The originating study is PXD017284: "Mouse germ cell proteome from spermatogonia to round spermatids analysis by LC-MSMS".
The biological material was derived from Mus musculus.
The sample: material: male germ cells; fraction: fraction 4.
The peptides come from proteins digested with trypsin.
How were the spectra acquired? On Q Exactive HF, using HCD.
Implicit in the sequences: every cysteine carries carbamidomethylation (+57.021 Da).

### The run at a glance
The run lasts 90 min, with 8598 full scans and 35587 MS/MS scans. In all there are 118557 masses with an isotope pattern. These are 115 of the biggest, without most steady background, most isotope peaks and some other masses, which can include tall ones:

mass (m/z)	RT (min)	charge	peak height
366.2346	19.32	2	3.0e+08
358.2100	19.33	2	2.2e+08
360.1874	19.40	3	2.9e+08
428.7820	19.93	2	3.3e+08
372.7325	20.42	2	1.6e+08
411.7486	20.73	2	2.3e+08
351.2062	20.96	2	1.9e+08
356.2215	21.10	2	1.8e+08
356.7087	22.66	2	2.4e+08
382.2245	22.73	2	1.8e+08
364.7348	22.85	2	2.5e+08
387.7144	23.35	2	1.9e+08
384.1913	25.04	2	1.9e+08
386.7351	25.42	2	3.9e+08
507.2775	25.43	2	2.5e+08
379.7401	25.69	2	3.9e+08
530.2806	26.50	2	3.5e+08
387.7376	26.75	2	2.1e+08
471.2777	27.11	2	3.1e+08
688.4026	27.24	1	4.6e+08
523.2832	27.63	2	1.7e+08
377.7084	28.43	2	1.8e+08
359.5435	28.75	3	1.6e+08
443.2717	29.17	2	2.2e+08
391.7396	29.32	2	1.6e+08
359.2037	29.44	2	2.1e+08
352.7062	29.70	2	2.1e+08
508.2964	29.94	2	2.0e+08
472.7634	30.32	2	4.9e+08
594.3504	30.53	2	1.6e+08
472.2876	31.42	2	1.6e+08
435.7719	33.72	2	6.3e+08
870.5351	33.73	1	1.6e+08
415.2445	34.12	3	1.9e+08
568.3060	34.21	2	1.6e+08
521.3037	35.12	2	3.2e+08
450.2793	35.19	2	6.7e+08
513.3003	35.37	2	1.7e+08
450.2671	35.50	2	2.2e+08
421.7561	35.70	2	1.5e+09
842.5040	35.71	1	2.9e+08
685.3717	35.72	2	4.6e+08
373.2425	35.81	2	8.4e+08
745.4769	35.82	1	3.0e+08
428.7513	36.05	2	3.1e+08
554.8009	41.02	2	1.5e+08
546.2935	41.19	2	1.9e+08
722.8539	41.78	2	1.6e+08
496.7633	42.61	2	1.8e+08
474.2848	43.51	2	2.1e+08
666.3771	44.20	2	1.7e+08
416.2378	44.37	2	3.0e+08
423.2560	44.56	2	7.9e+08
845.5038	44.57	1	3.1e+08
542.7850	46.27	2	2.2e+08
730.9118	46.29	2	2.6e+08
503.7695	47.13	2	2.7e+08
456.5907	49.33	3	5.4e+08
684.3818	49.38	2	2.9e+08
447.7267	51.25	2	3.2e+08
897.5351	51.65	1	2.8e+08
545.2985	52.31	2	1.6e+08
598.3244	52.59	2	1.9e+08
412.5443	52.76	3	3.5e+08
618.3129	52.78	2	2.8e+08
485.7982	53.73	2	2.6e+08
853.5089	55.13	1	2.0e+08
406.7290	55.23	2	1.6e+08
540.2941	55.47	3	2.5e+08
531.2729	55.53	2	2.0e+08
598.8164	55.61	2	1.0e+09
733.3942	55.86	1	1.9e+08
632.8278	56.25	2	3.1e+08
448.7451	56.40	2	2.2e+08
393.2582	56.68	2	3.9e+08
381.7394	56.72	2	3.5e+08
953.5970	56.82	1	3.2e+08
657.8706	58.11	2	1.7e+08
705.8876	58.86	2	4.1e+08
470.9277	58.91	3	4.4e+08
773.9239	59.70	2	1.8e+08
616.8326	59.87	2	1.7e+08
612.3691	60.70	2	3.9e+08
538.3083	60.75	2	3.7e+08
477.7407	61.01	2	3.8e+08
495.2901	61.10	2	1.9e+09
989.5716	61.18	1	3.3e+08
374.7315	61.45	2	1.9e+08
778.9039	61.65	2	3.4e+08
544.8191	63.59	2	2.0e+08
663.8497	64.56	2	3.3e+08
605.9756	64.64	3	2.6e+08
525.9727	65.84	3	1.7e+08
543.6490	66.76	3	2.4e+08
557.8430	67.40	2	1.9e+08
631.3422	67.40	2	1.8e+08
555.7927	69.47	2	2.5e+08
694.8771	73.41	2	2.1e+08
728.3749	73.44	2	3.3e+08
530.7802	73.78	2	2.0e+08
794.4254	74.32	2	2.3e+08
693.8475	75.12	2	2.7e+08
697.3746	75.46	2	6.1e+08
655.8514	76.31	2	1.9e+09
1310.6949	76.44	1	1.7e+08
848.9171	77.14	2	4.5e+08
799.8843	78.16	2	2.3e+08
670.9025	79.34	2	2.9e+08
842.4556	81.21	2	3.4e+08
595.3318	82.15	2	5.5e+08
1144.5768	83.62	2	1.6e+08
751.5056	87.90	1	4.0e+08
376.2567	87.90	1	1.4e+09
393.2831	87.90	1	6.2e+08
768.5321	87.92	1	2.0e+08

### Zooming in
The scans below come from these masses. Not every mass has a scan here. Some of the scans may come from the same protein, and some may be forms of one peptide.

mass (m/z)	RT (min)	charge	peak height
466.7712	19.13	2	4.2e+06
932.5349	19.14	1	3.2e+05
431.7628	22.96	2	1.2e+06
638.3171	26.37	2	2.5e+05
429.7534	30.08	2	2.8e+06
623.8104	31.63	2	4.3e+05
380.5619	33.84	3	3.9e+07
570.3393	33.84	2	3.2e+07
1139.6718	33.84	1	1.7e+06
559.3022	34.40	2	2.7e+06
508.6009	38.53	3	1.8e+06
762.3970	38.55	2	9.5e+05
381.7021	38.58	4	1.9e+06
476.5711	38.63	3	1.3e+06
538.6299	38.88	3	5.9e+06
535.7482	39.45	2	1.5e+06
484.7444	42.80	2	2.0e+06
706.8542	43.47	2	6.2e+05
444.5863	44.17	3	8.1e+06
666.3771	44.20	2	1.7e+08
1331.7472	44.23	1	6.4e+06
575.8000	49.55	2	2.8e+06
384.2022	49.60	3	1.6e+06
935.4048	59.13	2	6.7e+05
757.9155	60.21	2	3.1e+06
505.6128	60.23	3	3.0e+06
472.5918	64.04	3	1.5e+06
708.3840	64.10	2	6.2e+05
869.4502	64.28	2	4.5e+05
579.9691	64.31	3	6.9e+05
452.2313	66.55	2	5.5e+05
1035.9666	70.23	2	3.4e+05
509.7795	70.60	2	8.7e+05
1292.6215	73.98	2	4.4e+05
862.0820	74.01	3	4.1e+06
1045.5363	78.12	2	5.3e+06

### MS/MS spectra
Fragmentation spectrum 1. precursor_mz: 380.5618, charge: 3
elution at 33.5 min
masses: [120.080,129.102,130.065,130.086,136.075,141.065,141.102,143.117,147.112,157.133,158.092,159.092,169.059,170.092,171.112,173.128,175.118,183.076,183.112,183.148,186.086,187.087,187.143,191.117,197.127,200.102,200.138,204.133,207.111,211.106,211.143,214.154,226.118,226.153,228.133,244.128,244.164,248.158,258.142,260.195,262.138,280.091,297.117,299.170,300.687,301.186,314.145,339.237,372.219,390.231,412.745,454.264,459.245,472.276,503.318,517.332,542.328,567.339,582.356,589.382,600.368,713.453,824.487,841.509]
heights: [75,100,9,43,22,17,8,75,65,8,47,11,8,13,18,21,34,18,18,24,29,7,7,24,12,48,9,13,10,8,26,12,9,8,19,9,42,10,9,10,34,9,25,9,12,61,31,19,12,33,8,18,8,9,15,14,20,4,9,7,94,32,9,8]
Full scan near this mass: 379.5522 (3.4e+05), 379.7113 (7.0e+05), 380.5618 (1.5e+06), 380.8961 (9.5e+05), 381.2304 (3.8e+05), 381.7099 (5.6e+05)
Marked peaks: y1 147.112, y2 262.138, y3 390.231, y4 503.318, y5 600.368, y5++ 300.687, y6 713.453, y7 841.509, b2 228.133, b3 299.170, y1-H2O 129.102, y1-NH3 130.086, y2-H2O 244.128, y3-H2O 372.219, y5-H2O 582.356, y7-NH3 824.487, y7-NH3++ 412.745, b2-NH3 211.106, a2 200.138, NAQ internal 314.145, PLK internal 339.237, PLKD internal 454.264
Best candidate: INAQLPLKDK - 0.99

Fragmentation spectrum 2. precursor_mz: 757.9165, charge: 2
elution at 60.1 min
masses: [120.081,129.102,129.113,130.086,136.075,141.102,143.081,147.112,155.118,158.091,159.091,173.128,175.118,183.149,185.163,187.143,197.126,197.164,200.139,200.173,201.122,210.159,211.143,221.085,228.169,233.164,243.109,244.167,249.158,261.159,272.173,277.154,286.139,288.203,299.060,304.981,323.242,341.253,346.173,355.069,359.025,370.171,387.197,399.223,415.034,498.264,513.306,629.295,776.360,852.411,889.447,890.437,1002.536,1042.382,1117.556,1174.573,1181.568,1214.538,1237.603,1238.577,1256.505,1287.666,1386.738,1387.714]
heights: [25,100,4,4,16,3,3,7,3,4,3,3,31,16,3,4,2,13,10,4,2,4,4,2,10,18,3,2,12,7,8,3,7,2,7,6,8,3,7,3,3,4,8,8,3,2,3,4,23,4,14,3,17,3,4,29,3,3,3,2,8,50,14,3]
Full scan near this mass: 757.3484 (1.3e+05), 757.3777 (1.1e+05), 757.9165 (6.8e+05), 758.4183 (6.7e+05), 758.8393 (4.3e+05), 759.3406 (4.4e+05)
Marked peaks: y1 175.118, y3 387.197, y5 629.295, y6 776.360, y7 889.447, y8 1002.536, y9 1117.556, y10 1174.573, y11 1287.666, y12 1386.738, b2 228.169, b3 341.253, b5 513.306, y1-NH3 158.091, y3-NH3 370.171, b2-H2O 210.159, b2-NH3 211.143, b3-H2O 323.242, a2 200.173, IF-CO internal 233.164, NQ internal 243.109, IF internal 261.159, LGD internal 286.139, LGDL internal 399.223, F immonium 120.081, R immonium 129.113
Best candidate: KVLGDLIFNQPDR - 0.99

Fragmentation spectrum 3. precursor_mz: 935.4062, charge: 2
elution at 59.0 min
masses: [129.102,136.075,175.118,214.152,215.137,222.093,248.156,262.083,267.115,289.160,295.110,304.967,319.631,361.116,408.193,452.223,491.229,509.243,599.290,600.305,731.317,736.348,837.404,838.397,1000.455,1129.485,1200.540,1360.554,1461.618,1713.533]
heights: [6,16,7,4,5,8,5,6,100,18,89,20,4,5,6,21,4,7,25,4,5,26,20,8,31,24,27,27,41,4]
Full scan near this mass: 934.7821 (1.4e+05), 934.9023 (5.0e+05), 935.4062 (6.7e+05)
Marked peaks: y1 175.118, y3 289.160, y4 452.223, y5 599.290, y6 736.348, y7 837.404, y8 1000.455, y9 1129.485, y10 1200.540, y11 1360.554, y12 1461.618, y12++ 731.317, b2 295.110, b3 408.193, b4 509.243, b4-H2O 491.229, a2 267.115, IT internal 215.137, TC internal 262.083, CAE internal 361.116, Y immonium 136.075
Best candidate: MYITCAEYTHFYGGR as its M+1 isotope - 0.99

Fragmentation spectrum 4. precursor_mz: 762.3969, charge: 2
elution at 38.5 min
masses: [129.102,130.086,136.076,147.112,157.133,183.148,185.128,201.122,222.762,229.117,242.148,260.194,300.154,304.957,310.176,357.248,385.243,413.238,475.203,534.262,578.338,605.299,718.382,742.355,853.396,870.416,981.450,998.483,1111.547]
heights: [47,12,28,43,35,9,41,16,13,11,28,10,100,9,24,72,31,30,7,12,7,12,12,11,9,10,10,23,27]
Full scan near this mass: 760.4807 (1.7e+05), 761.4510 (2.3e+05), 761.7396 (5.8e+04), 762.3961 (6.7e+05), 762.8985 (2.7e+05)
Marked peaks: y1 147.112, y2 310.176, y4 534.262, y5 605.299, y6 742.355, y7 870.416, y8 998.483, y9 1111.547, b2 185.128, b3 300.154, b4 413.238, y1-H2O 129.102, y1-NH3 130.086, y7-NH3 853.396, y8-NH3 981.450, a2 157.133, a4 385.243, LD-CO internal 201.122, LD internal 229.117, LQ internal 242.148, Y immonium 136.076
Best candidate: ALDILQQHASHYK - 0.99

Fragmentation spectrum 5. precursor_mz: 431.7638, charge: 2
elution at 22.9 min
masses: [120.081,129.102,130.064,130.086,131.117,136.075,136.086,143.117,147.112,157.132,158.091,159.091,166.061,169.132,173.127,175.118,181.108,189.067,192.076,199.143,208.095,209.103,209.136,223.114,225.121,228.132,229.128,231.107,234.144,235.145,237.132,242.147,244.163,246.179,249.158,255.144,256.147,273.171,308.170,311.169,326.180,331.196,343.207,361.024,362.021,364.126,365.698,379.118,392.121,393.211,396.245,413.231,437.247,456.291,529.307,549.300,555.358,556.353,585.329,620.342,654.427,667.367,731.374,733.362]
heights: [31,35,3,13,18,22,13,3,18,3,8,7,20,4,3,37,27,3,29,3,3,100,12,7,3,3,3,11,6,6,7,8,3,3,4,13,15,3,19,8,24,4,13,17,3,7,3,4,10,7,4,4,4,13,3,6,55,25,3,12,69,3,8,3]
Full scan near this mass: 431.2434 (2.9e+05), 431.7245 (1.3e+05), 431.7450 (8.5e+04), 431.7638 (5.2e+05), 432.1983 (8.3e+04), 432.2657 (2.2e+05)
Marked peaks: y1 175.118, y3 343.207, y4 456.291, y5 555.358, y6 654.427, y7++ 396.245, b2 209.103, b3 308.170, y1-NH3 158.091, y2-NH3 229.128, y3-NH3 326.180, a2 181.108, VV internal 199.143, HV internal 237.132
Best candidate: AHVVLPAR - 0.99

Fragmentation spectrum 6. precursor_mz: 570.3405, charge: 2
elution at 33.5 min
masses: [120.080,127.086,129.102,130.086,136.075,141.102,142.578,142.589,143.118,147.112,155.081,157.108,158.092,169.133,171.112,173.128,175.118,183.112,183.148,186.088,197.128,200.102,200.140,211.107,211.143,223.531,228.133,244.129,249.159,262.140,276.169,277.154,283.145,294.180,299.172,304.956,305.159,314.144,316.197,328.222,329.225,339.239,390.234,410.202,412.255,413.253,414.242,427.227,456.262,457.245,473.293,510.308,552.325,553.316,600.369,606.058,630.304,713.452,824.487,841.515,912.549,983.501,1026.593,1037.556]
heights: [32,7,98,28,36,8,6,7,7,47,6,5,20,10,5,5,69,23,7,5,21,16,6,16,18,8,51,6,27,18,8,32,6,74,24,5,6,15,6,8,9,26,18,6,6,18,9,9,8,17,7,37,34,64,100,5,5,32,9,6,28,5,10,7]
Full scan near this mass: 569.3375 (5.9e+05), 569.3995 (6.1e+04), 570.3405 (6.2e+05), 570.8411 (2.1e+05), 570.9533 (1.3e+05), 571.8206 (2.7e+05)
Same neutral mass as scan 1, in a different charge state and at about the same time. Shared peaks include that scan's b2, b3, y1, y2, y3, y5, y6 and y7.
Marked peaks: y1 147.112, y2 262.140, y3 390.234, y5 600.369, y6 713.452, y7 841.515, y8 912.549, y9 1026.593, b2 228.133, b3 299.172, b4 427.227, y1-H2O 129.102, y1-NH3 130.086, y2-H2O 244.129, y7-NH3 824.487, y7-H2O++ 412.255, b2-NH3 211.107, b4-NH3 410.202, a2 200.140, NAQ internal 314.144, PLK internal 339.239
Best candidate: INAQLPLKDK - 0.99

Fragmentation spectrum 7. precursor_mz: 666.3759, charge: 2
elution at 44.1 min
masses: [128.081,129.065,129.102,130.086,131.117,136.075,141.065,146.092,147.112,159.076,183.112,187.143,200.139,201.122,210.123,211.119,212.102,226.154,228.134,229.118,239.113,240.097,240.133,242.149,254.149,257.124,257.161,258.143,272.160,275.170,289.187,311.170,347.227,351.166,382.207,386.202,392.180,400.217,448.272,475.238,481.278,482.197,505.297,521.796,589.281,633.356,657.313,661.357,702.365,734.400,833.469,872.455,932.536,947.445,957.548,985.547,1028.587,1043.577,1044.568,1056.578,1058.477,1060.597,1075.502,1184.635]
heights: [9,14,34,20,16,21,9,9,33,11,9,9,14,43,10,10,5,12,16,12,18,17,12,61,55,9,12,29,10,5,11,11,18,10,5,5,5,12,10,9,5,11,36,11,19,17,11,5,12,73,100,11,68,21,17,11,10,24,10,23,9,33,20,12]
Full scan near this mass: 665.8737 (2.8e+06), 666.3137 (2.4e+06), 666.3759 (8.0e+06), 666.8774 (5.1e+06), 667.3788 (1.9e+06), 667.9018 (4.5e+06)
Marked peaks: y1 147.112, y3 347.227, y4 448.272, y5 505.297, y6 633.356, y7 734.400, y8 833.469, y9 932.536, y10 1060.597, b2 159.076, b3 272.160, b4 400.217, y1-H2O 129.102, y1-NH3 130.086, y10-NH3 1043.577, y10-H2O++ 521.796, b2-H2O 141.065, b3-H2O 254.149, b4-H2O 382.207, b5-H2O 481.278, VT-H2O internal 183.112, QV-CO internal 200.139, VT internal 201.122, QV internal 228.134, IQ internal 242.149, VTQG internal 386.202
Best candidate: GTIQVVTQGTSLK - 0.99

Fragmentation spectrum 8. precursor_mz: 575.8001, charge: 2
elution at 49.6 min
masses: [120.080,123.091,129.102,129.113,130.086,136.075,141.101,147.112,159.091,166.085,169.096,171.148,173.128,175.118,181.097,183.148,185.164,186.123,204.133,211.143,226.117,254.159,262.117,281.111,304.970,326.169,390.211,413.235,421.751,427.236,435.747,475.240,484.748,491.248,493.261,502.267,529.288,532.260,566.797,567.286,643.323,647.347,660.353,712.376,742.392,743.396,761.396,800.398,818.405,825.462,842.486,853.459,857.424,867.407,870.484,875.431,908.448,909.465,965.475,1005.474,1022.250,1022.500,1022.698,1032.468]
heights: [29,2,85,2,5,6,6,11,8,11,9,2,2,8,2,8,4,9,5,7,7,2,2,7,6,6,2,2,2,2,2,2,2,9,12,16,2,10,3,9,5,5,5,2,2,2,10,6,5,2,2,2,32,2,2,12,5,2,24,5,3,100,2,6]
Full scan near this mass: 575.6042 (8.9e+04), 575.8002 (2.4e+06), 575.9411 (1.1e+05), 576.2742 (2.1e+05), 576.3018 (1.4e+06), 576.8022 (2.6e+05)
Marked peaks: y1 166.085, y2 281.111, y4 491.248, y5 647.347, y6 761.396, y8 965.475, y9 1022.500, b2 186.123, b4 390.211, b6 660.353, b8 870.484, b8++ 435.747, b9++ 493.261, y9-NH3 1005.474, b2-NH3 169.096, b3-NH3 226.117, b6-NH3 643.323, b8-NH3 853.459, b8-NH3++ 427.236, b9-NH3++ 484.748, precursor-H2O++ 566.797, precursor-NH3++ 567.286, PL-CO internal 183.148, PL internal 211.143, RP internal 254.159, FN internal 262.117, PLD internal 326.169, GFNR internal 475.240, F immonium 120.080, R immonium 129.113
Best candidate: KGGFNRPLDF - 0.99

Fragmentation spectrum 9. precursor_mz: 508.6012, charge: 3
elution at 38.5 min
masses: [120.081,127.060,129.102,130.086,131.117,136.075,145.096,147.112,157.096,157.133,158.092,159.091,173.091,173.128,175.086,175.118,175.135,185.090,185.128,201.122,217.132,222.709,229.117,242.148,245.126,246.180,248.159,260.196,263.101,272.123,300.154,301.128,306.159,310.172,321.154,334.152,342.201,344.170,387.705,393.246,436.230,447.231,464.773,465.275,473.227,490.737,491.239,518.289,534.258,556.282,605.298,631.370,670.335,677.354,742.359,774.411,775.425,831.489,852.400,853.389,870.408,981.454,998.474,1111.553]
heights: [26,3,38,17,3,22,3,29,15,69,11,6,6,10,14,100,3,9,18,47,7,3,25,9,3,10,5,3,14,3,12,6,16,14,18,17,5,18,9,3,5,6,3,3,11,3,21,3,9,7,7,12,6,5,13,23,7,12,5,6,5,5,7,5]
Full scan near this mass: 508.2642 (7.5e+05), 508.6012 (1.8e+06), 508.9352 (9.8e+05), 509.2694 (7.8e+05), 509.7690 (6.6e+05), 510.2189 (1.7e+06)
The same neutral mass as scan 4, in a different charge state and at about the same time. The peaks in common include scan 4's y1, y2, y4, y5, y6, y7, y8 and y9.
Marked peaks: y1 147.112, y2 310.172, y3 447.231, y4 534.258, y5 605.298, y6 742.359, y7 870.408, y8 998.474, y9 1111.553, y9++ 556.282, y11++ 670.335, b2 185.128, b3 300.154, y1-H2O 129.102, y1-NH3 130.086, y7-H2O 852.400, y7-NH3 853.389, y8-NH3 981.454, y8-H2O++ 490.737, a2 157.133, LDI internal 342.201, Y immonium 136.075
Best candidate: ALDILQQHASHYK - 0.99

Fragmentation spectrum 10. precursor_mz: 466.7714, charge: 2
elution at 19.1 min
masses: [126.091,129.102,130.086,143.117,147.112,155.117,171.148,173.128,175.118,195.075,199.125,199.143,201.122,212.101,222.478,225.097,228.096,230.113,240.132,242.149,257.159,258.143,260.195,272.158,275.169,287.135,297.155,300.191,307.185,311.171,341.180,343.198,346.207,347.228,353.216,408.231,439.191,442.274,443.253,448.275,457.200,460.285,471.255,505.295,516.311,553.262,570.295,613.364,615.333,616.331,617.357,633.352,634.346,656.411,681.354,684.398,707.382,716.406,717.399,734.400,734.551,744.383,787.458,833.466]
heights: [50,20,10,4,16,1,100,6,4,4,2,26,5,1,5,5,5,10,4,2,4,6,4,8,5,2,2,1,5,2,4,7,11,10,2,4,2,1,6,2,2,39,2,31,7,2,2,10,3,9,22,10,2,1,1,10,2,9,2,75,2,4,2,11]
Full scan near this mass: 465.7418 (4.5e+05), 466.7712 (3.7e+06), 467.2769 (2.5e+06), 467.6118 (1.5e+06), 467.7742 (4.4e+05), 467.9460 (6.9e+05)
Against scan 7, the neutral mass is about 399.21 Da lighter. Recurring here: that scan's y1, y3, y4, y5, y6, y7 and y8.
Marked peaks: y1 147.112, y2 260.195, y3 347.228, y4 448.275, y5 505.295, y6 633.352, y7 734.400, y8 833.466, b2 199.143, b3 300.191, y1-H2O 129.102, y1-NH3 130.086, y6-NH3 616.331, y8-H2O++ 408.231, a2 171.148, VT-CO internal 173.128, VT internal 201.122, TQ-H2O internal 212.101, TQ internal 230.113, TQG internal 287.135
Best candidate: VVTQGTSLK - 0.99

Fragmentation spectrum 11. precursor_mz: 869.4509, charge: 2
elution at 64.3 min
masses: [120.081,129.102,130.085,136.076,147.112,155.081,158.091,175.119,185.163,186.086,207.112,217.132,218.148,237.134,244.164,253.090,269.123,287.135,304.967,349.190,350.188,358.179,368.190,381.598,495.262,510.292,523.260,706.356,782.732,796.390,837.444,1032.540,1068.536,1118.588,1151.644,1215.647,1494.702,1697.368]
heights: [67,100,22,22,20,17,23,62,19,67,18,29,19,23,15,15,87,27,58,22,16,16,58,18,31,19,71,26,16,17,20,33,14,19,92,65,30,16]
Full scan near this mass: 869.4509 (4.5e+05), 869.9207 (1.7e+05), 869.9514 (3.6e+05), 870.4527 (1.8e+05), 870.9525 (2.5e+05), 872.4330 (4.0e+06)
Marked peaks: y1 147.112, y2 218.148, y3 349.190, y6 706.356, y10 1118.588, y11 1215.647, b2 186.086, b3 287.135, b5 523.260, b10 1032.540, b15++ 796.390, y1-H2O 129.102, y1-NH3 130.085, y11-CH4SO 1151.644, b3-H2O 269.123, b4-H2O 368.190, a2 158.091, a5 495.262, PG internal 155.081, VH internal 237.134, PLM[+15.9949] internal 358.179, PGLEL internal 510.292
Best candidate: NATVHPGLELPLM[+15.9949]MAK - 0.95

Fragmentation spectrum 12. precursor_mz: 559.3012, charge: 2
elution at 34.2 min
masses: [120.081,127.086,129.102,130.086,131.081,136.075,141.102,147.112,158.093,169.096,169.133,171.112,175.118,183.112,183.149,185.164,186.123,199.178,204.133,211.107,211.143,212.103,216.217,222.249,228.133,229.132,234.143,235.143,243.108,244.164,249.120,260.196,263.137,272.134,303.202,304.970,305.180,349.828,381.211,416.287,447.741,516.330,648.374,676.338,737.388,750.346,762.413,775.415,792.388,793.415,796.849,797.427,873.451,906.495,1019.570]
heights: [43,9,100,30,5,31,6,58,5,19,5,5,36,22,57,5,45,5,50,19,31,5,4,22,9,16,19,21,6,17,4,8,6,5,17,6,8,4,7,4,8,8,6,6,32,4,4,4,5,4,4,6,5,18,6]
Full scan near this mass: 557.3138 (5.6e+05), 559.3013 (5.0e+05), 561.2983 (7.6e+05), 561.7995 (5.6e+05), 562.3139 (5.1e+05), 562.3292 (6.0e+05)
Marked peaks: y1 147.112, y2 204.133, y3 303.202, y4 416.287, y6 648.374, y7 762.413, b2 228.133, y1-H2O 129.102, y1-NH3 130.086, y2-H2O 186.123, y8-NH3 873.451, b2-NH3 211.107
Best candidate: LNQNTMLVGK - 0.99

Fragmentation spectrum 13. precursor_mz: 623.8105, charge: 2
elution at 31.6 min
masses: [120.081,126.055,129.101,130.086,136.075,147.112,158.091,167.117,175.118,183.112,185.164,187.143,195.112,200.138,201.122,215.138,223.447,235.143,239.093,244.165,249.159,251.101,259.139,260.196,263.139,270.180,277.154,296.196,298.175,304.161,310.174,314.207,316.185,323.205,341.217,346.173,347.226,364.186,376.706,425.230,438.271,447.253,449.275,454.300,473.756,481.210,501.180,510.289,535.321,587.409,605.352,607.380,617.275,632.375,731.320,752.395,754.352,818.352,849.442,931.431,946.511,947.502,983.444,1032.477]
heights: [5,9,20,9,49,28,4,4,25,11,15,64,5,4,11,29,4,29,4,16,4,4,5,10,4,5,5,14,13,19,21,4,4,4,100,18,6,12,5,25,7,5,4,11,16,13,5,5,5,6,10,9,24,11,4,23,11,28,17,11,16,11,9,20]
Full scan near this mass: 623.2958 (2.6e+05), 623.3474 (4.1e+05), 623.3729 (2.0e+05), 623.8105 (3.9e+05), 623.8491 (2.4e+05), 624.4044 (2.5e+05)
Marked peaks: y1 175.118, y5 617.275, y6 731.320, y7 818.352, y8 931.431, y9 1032.477, b2 215.138, b3 316.185, y1-NH3 158.091, b3-H2O 298.175, a2 187.143
Best candidate: TLTISNPQGCR - 0.99

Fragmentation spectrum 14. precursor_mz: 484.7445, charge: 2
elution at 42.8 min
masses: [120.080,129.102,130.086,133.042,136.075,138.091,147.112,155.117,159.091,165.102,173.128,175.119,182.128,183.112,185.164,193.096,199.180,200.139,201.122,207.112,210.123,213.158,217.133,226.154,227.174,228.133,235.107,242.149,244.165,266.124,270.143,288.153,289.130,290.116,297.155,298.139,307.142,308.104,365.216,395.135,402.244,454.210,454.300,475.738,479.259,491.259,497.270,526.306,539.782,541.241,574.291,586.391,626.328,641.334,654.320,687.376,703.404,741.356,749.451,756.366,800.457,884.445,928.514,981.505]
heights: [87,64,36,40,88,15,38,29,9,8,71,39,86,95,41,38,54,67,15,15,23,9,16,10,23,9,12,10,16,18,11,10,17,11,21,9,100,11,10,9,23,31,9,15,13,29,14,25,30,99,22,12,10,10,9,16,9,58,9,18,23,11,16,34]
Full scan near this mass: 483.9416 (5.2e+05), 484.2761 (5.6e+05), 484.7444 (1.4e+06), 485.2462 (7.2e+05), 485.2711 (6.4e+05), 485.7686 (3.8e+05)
Marked peaks: y1 147.112, y2 307.142, y3 454.210, y4 541.241, y5 654.320, y6 741.356, b2 228.133, y1-H2O 129.102, y1-NH3 130.086, y2-H2O 289.130, y2-NH3 290.116, b2-H2O 210.123, b3-H2O 297.155, b3-NH3 298.139, b5-H2O 497.270, a2 200.139, precursor-H2O++ 475.738, SIS-H2O internal 270.143, SIS internal 288.153, SFC internal 395.135, F immonium 120.080, C(cam) immonium 133.042
Best candidate: QVSISFCK - 0.99

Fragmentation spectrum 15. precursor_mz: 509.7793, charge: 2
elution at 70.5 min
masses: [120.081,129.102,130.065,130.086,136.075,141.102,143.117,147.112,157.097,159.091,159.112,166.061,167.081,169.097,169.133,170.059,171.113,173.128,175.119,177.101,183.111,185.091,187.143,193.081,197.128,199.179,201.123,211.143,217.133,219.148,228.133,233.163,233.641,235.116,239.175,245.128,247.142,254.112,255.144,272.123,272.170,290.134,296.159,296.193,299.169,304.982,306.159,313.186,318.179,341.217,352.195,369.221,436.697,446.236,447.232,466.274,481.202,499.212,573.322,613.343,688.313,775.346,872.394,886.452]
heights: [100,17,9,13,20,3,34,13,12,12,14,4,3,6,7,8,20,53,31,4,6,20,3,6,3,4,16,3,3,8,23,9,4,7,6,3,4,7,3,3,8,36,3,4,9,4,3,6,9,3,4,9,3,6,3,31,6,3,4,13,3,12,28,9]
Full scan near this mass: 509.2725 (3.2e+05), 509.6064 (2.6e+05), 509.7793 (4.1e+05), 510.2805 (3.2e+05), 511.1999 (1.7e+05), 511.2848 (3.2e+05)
Marked peaks: nothing assigned
Best candidate: unassigned

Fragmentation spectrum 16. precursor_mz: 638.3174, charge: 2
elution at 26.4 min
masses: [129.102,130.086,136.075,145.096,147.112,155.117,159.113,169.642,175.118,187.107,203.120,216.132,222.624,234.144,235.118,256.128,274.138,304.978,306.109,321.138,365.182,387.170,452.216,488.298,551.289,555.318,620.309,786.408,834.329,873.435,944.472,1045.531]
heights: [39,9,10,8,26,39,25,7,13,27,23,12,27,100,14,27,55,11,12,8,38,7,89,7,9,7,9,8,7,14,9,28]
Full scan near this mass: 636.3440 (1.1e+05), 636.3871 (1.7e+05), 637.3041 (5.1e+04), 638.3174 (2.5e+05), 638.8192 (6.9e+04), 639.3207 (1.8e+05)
Marked peaks: y1 175.118, y5 555.318, y8 786.408, y9 873.435, y10 944.472, y11 1045.531, a2 203.120
Best candidate: VMTASGSSSPVPR - 0.90

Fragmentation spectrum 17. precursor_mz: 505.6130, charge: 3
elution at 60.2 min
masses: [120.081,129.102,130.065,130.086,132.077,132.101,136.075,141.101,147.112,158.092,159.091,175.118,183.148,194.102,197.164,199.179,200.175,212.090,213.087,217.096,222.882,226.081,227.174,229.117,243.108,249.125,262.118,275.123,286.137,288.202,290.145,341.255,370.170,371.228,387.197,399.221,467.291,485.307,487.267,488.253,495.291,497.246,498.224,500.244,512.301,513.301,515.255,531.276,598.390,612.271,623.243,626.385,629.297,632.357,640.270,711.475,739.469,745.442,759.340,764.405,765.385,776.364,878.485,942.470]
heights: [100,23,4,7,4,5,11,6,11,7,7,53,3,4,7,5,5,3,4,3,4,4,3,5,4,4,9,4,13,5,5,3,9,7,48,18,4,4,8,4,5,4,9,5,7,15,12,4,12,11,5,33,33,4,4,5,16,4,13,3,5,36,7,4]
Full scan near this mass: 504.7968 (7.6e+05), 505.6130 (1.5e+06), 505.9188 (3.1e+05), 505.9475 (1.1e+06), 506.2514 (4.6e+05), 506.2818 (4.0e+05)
Same neutral mass as scan 2, at another charge and at about the same time. Shared peaks include that scan's b3, b5, y1, y3, y5 and y6.
Marked peaks: y1 175.118, y2 290.145, y3 387.197, y3++ 194.102, y4 515.255, y5 629.297, y6 776.364, b3 341.255, b5 513.301, b6 626.385, b7 739.469, y1-NH3 158.092, y3-NH3 370.170, y4-H2O 497.246, y4-NH3 498.224, y4-H2O++ 249.125, y5-NH3 612.271, y6-NH3 759.340, b5-H2O 495.291, a2 200.175, a5 485.307, a6 598.390, a7 711.475, LI-CO internal 199.179, PD internal 213.087, LI internal 227.174, DL internal 229.117, NQ internal 243.108, FN internal 262.118, LGD internal 286.137, LGDL internal 399.221, F immonium 120.081
Best candidate: KVLGDLIFNQPDR - 0.99

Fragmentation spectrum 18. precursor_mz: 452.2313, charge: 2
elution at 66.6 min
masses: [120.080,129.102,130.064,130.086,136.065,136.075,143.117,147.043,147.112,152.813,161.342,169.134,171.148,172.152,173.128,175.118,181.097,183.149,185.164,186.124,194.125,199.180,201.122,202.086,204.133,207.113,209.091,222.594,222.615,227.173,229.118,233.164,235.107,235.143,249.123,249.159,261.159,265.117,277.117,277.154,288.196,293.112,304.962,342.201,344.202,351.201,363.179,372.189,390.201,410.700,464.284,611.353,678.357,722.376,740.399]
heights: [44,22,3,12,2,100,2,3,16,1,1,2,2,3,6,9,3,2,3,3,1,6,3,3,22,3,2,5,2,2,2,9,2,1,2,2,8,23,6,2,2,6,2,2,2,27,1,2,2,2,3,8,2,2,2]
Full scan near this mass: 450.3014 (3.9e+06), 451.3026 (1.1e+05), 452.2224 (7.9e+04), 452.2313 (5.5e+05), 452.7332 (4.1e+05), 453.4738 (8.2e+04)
Marked peaks: y1 147.112, y2 204.133, y3 351.201, y4 464.284, y5 611.353, y6 740.399, b2 293.112, y1-H2O 129.102, y1-NH3 130.086, y2-H2O 186.124, y6-H2O 722.376, a2 265.117, FL-CO internal 233.164, EF-CO internal 249.123, FL internal 261.159, EF internal 277.117, EFL-H2O internal 372.189, EFL internal 390.201, F immonium 120.080, Y immonium 136.075
Best candidate: YEFLFGK - 0.99

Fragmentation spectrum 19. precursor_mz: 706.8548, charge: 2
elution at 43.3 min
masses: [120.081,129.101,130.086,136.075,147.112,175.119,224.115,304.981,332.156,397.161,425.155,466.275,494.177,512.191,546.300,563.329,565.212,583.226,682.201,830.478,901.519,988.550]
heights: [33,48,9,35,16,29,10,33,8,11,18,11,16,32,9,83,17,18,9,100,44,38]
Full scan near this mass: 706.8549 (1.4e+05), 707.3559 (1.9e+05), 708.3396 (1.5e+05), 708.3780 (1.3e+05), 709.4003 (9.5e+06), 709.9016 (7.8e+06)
Marked peaks: y1 175.119, y4 466.275, y5 563.329, y8 830.478, y9 901.519, y10 988.550, b3 425.155, b4 512.191, b5 583.226, y5-NH3 546.300, b4-H2O 494.177, b5-H2O 565.212, a3 397.161
Best candidate: [+42.0106]-MNHSAPGIPPPPR - 0.99

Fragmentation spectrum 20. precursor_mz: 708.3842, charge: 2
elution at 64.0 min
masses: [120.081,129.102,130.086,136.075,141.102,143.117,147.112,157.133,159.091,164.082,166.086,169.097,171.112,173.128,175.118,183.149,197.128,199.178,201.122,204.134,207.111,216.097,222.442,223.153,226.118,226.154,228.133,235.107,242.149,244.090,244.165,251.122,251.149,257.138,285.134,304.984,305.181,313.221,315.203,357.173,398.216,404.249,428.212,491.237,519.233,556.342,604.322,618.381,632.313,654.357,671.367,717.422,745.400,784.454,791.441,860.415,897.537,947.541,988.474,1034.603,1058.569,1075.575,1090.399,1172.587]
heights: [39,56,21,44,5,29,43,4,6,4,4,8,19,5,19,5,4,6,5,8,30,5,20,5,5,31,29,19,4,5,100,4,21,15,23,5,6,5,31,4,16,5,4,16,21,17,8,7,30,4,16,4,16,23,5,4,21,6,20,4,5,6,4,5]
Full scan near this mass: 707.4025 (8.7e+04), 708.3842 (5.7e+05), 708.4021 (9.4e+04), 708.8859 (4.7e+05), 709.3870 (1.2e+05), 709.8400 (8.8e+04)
Marked peaks: y1 147.112, y2 244.165, y3 315.203, y5 556.342, y6 671.367, y7 784.454, y8 897.537, y9 1034.603, b2 235.107, b4 519.233, b5 632.313, b6 745.400, b7 860.415, b8 988.474, b10 1172.587, y1-H2O 129.102, y1-NH3 130.086, y2-H2O 226.154, a2 207.111, a4 491.237, a5 604.322, AP-CO internal 141.102, AP internal 169.097, N[+0.9840]Q-CO internal 216.097, HL-CO internal 223.153, QI internal 242.149, N[+0.9840]Q internal 244.090, HL internal 251.149, FH-CO internal 257.138, FH internal 285.134, LN[+0.9840]Q internal 357.173, FHL internal 398.216, N[+0.9840]QIA internal 428.212, F immonium 120.081, Y immonium 136.075
Best candidate: AYFHLLN[+0.9840]QIAPK - 0.99

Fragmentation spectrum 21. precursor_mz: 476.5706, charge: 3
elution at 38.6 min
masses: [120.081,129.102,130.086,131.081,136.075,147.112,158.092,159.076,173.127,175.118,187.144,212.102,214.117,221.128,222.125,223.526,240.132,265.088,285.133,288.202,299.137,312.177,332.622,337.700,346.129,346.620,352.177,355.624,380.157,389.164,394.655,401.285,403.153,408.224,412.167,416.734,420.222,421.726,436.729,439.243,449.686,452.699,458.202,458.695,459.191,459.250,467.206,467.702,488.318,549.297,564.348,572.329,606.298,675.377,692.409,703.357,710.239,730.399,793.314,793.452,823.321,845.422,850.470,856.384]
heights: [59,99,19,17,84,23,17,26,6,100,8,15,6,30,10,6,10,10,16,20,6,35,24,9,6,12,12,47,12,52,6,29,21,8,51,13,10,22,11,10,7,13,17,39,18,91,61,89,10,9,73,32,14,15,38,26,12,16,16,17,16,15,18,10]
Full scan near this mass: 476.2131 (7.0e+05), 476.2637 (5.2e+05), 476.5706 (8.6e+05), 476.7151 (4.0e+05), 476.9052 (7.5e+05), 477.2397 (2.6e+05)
Marked peaks: y1 175.118, y2 312.177, y3 459.250, y4 572.329, y6 730.399, y7 845.422, b3 420.222, b7 856.384, y1-NH3 158.092, b2-NH3 240.132, b2-H2O++ 120.081, Y immonium 136.075
Best candidate: KQYYDGTIFHR - 0.99

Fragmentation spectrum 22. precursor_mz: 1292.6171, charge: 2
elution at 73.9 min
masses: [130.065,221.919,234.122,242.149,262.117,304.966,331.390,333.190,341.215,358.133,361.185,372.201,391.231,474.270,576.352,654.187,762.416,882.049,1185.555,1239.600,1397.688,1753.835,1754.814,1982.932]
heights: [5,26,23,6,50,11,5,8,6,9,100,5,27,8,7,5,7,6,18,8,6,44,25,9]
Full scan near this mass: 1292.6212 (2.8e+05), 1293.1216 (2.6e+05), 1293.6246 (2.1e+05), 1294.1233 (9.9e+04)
Marked peaks: y3 391.231, y5 576.352, y6 762.416, y11 1239.600, y13 1397.688, y17 1753.835, y20 1982.932, b2 262.117, b3 361.185, b4 474.270, a2 234.122, a3 333.190, IQ internal 242.149, VIQ internal 341.215, QGGD internal 358.133, WGK internal 372.201
Best candidate: NFVIQGGDPTGTGTGGESFWGKPFK - 0.90

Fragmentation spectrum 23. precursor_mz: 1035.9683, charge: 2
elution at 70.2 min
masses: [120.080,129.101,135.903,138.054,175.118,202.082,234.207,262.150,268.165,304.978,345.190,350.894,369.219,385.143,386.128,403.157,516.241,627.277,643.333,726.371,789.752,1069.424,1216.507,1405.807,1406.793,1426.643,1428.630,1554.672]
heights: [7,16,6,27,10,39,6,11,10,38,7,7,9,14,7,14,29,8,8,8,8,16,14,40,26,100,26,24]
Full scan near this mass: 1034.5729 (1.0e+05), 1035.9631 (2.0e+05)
Marked peaks: y1 175.118, y2 262.150, y9 1069.424, y10 1216.507, y12 1426.643, y13 1554.672, b2 202.082, b4 403.157, b5 516.241, b4-H2O 385.143, b4-NH3 386.128, b6-NH3 627.277, F immonium 120.080
Best candidate: SNSNIQPIFSWCGSTESR as its M+1 isotope - 0.90

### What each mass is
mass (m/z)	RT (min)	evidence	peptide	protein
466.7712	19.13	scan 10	VVTQGTSLK	Phgdh
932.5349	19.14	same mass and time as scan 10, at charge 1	VVTQGTSLK	Phgdh
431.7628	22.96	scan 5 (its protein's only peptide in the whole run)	AHVVLPAR	Poglut2 (rests on one peptide)
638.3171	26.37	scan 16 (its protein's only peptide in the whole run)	VMTASGSSSPVPR	Synpo (rests on one peptide)
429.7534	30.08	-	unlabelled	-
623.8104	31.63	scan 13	TLTISNPQGCR	Irf5
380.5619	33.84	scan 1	INAQLPLKDK	Dcakd
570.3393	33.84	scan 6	INAQLPLKDK	Dcakd
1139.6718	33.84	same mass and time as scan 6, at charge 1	INAQLPLKDK	Dcakd
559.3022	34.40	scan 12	LNQNTMLVGK	Nat9
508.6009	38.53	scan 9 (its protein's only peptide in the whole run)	ALDILQQHASHYK	Znf609 (rests on one peptide)
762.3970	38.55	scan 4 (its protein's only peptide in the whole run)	ALDILQQHASHYK	Znf609 (rests on one peptide)
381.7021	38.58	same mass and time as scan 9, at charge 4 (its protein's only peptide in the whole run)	ALDILQQHASHYK	Znf609 (rests on one peptide)
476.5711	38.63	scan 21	KQYYDGTIFHR	Ppil2
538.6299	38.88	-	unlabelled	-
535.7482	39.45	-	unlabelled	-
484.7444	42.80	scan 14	QVSISFCK	Nmd3
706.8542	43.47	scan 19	[+42.0106]-MNHSAPGIPPPPR	Irf5
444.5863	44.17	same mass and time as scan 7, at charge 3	GTIQVVTQGTSLK	Phgdh
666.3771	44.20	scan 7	GTIQVVTQGTSLK	Phgdh
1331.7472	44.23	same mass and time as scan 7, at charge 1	GTIQVVTQGTSLK	Phgdh
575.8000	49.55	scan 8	KGGFNRPLDF	Snrnp27
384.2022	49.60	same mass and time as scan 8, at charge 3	KGGFNRPLDF	Snrnp27
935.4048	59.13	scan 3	MYITCAEYTHFYGGR as its M+1 isotope	Ppil2
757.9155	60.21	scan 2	KVLGDLIFNQPDR	Dcakd
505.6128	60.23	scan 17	KVLGDLIFNQPDR	Dcakd
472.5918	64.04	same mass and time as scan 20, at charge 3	AYFHLLN[+0.9840]QIAPK	Pls3 (or a close relative)
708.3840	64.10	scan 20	AYFHLLN[+0.9840]QIAPK	Pls3 (or a close relative)
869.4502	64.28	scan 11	NATVHPGLELPLM[+15.9949]MAK	Prpsap1
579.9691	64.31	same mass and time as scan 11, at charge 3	NATVHPGLELPLM[+15.9949]MAK	Prpsap1
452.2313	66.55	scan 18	YEFLFGK	Psd3
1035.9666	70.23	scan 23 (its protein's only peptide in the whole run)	SNSNIQPIFSWCGSTESR as its M+1 isotope	Poglut2 (rests on one peptide)
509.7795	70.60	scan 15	unlabelled	-
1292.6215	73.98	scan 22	NFVIQGGDPTGTGTGGESFWGKPFK	Ppil2
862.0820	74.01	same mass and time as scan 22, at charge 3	NFVIQGGDPTGTGTGGESFWGKPFK	Ppil2
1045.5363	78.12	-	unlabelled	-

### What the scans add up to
- Scans 1, 2, 6 and 17: 2 peptides of Dephospho-CoA kinase domain-containing protein (Dcakd, Q8BHC4). These scans cover residues 67-79 and 159-168 of its 231 residues.
- Scans 3, 21 and 22: 3 peptides of RING-type E3 ubiquitin-protein ligase PPIL2 (Ppil2, Q9D787). These scans cover residues 11-25, 313-323 and 327-351 of its 521 residues.
- Scans 5 and 23: 2 peptides of Protein O-glucosyltransferase 2 (Poglut2, Q9JHP7). These scans cover residues 41-48 and 246-263 of its 502 residues.
- Scans 7 and 10: 2 peptides of D-3-phosphoglycerate dehydrogenase (Phgdh, Q61753). These scans cover residues 352-364 of its 533 residues.
- Scans 13 and 19: 2 peptides of Interferon regulatory factor 5 (Irf5, P56477). These scans cover residues 1-13 and 262-272 of its 497 residues.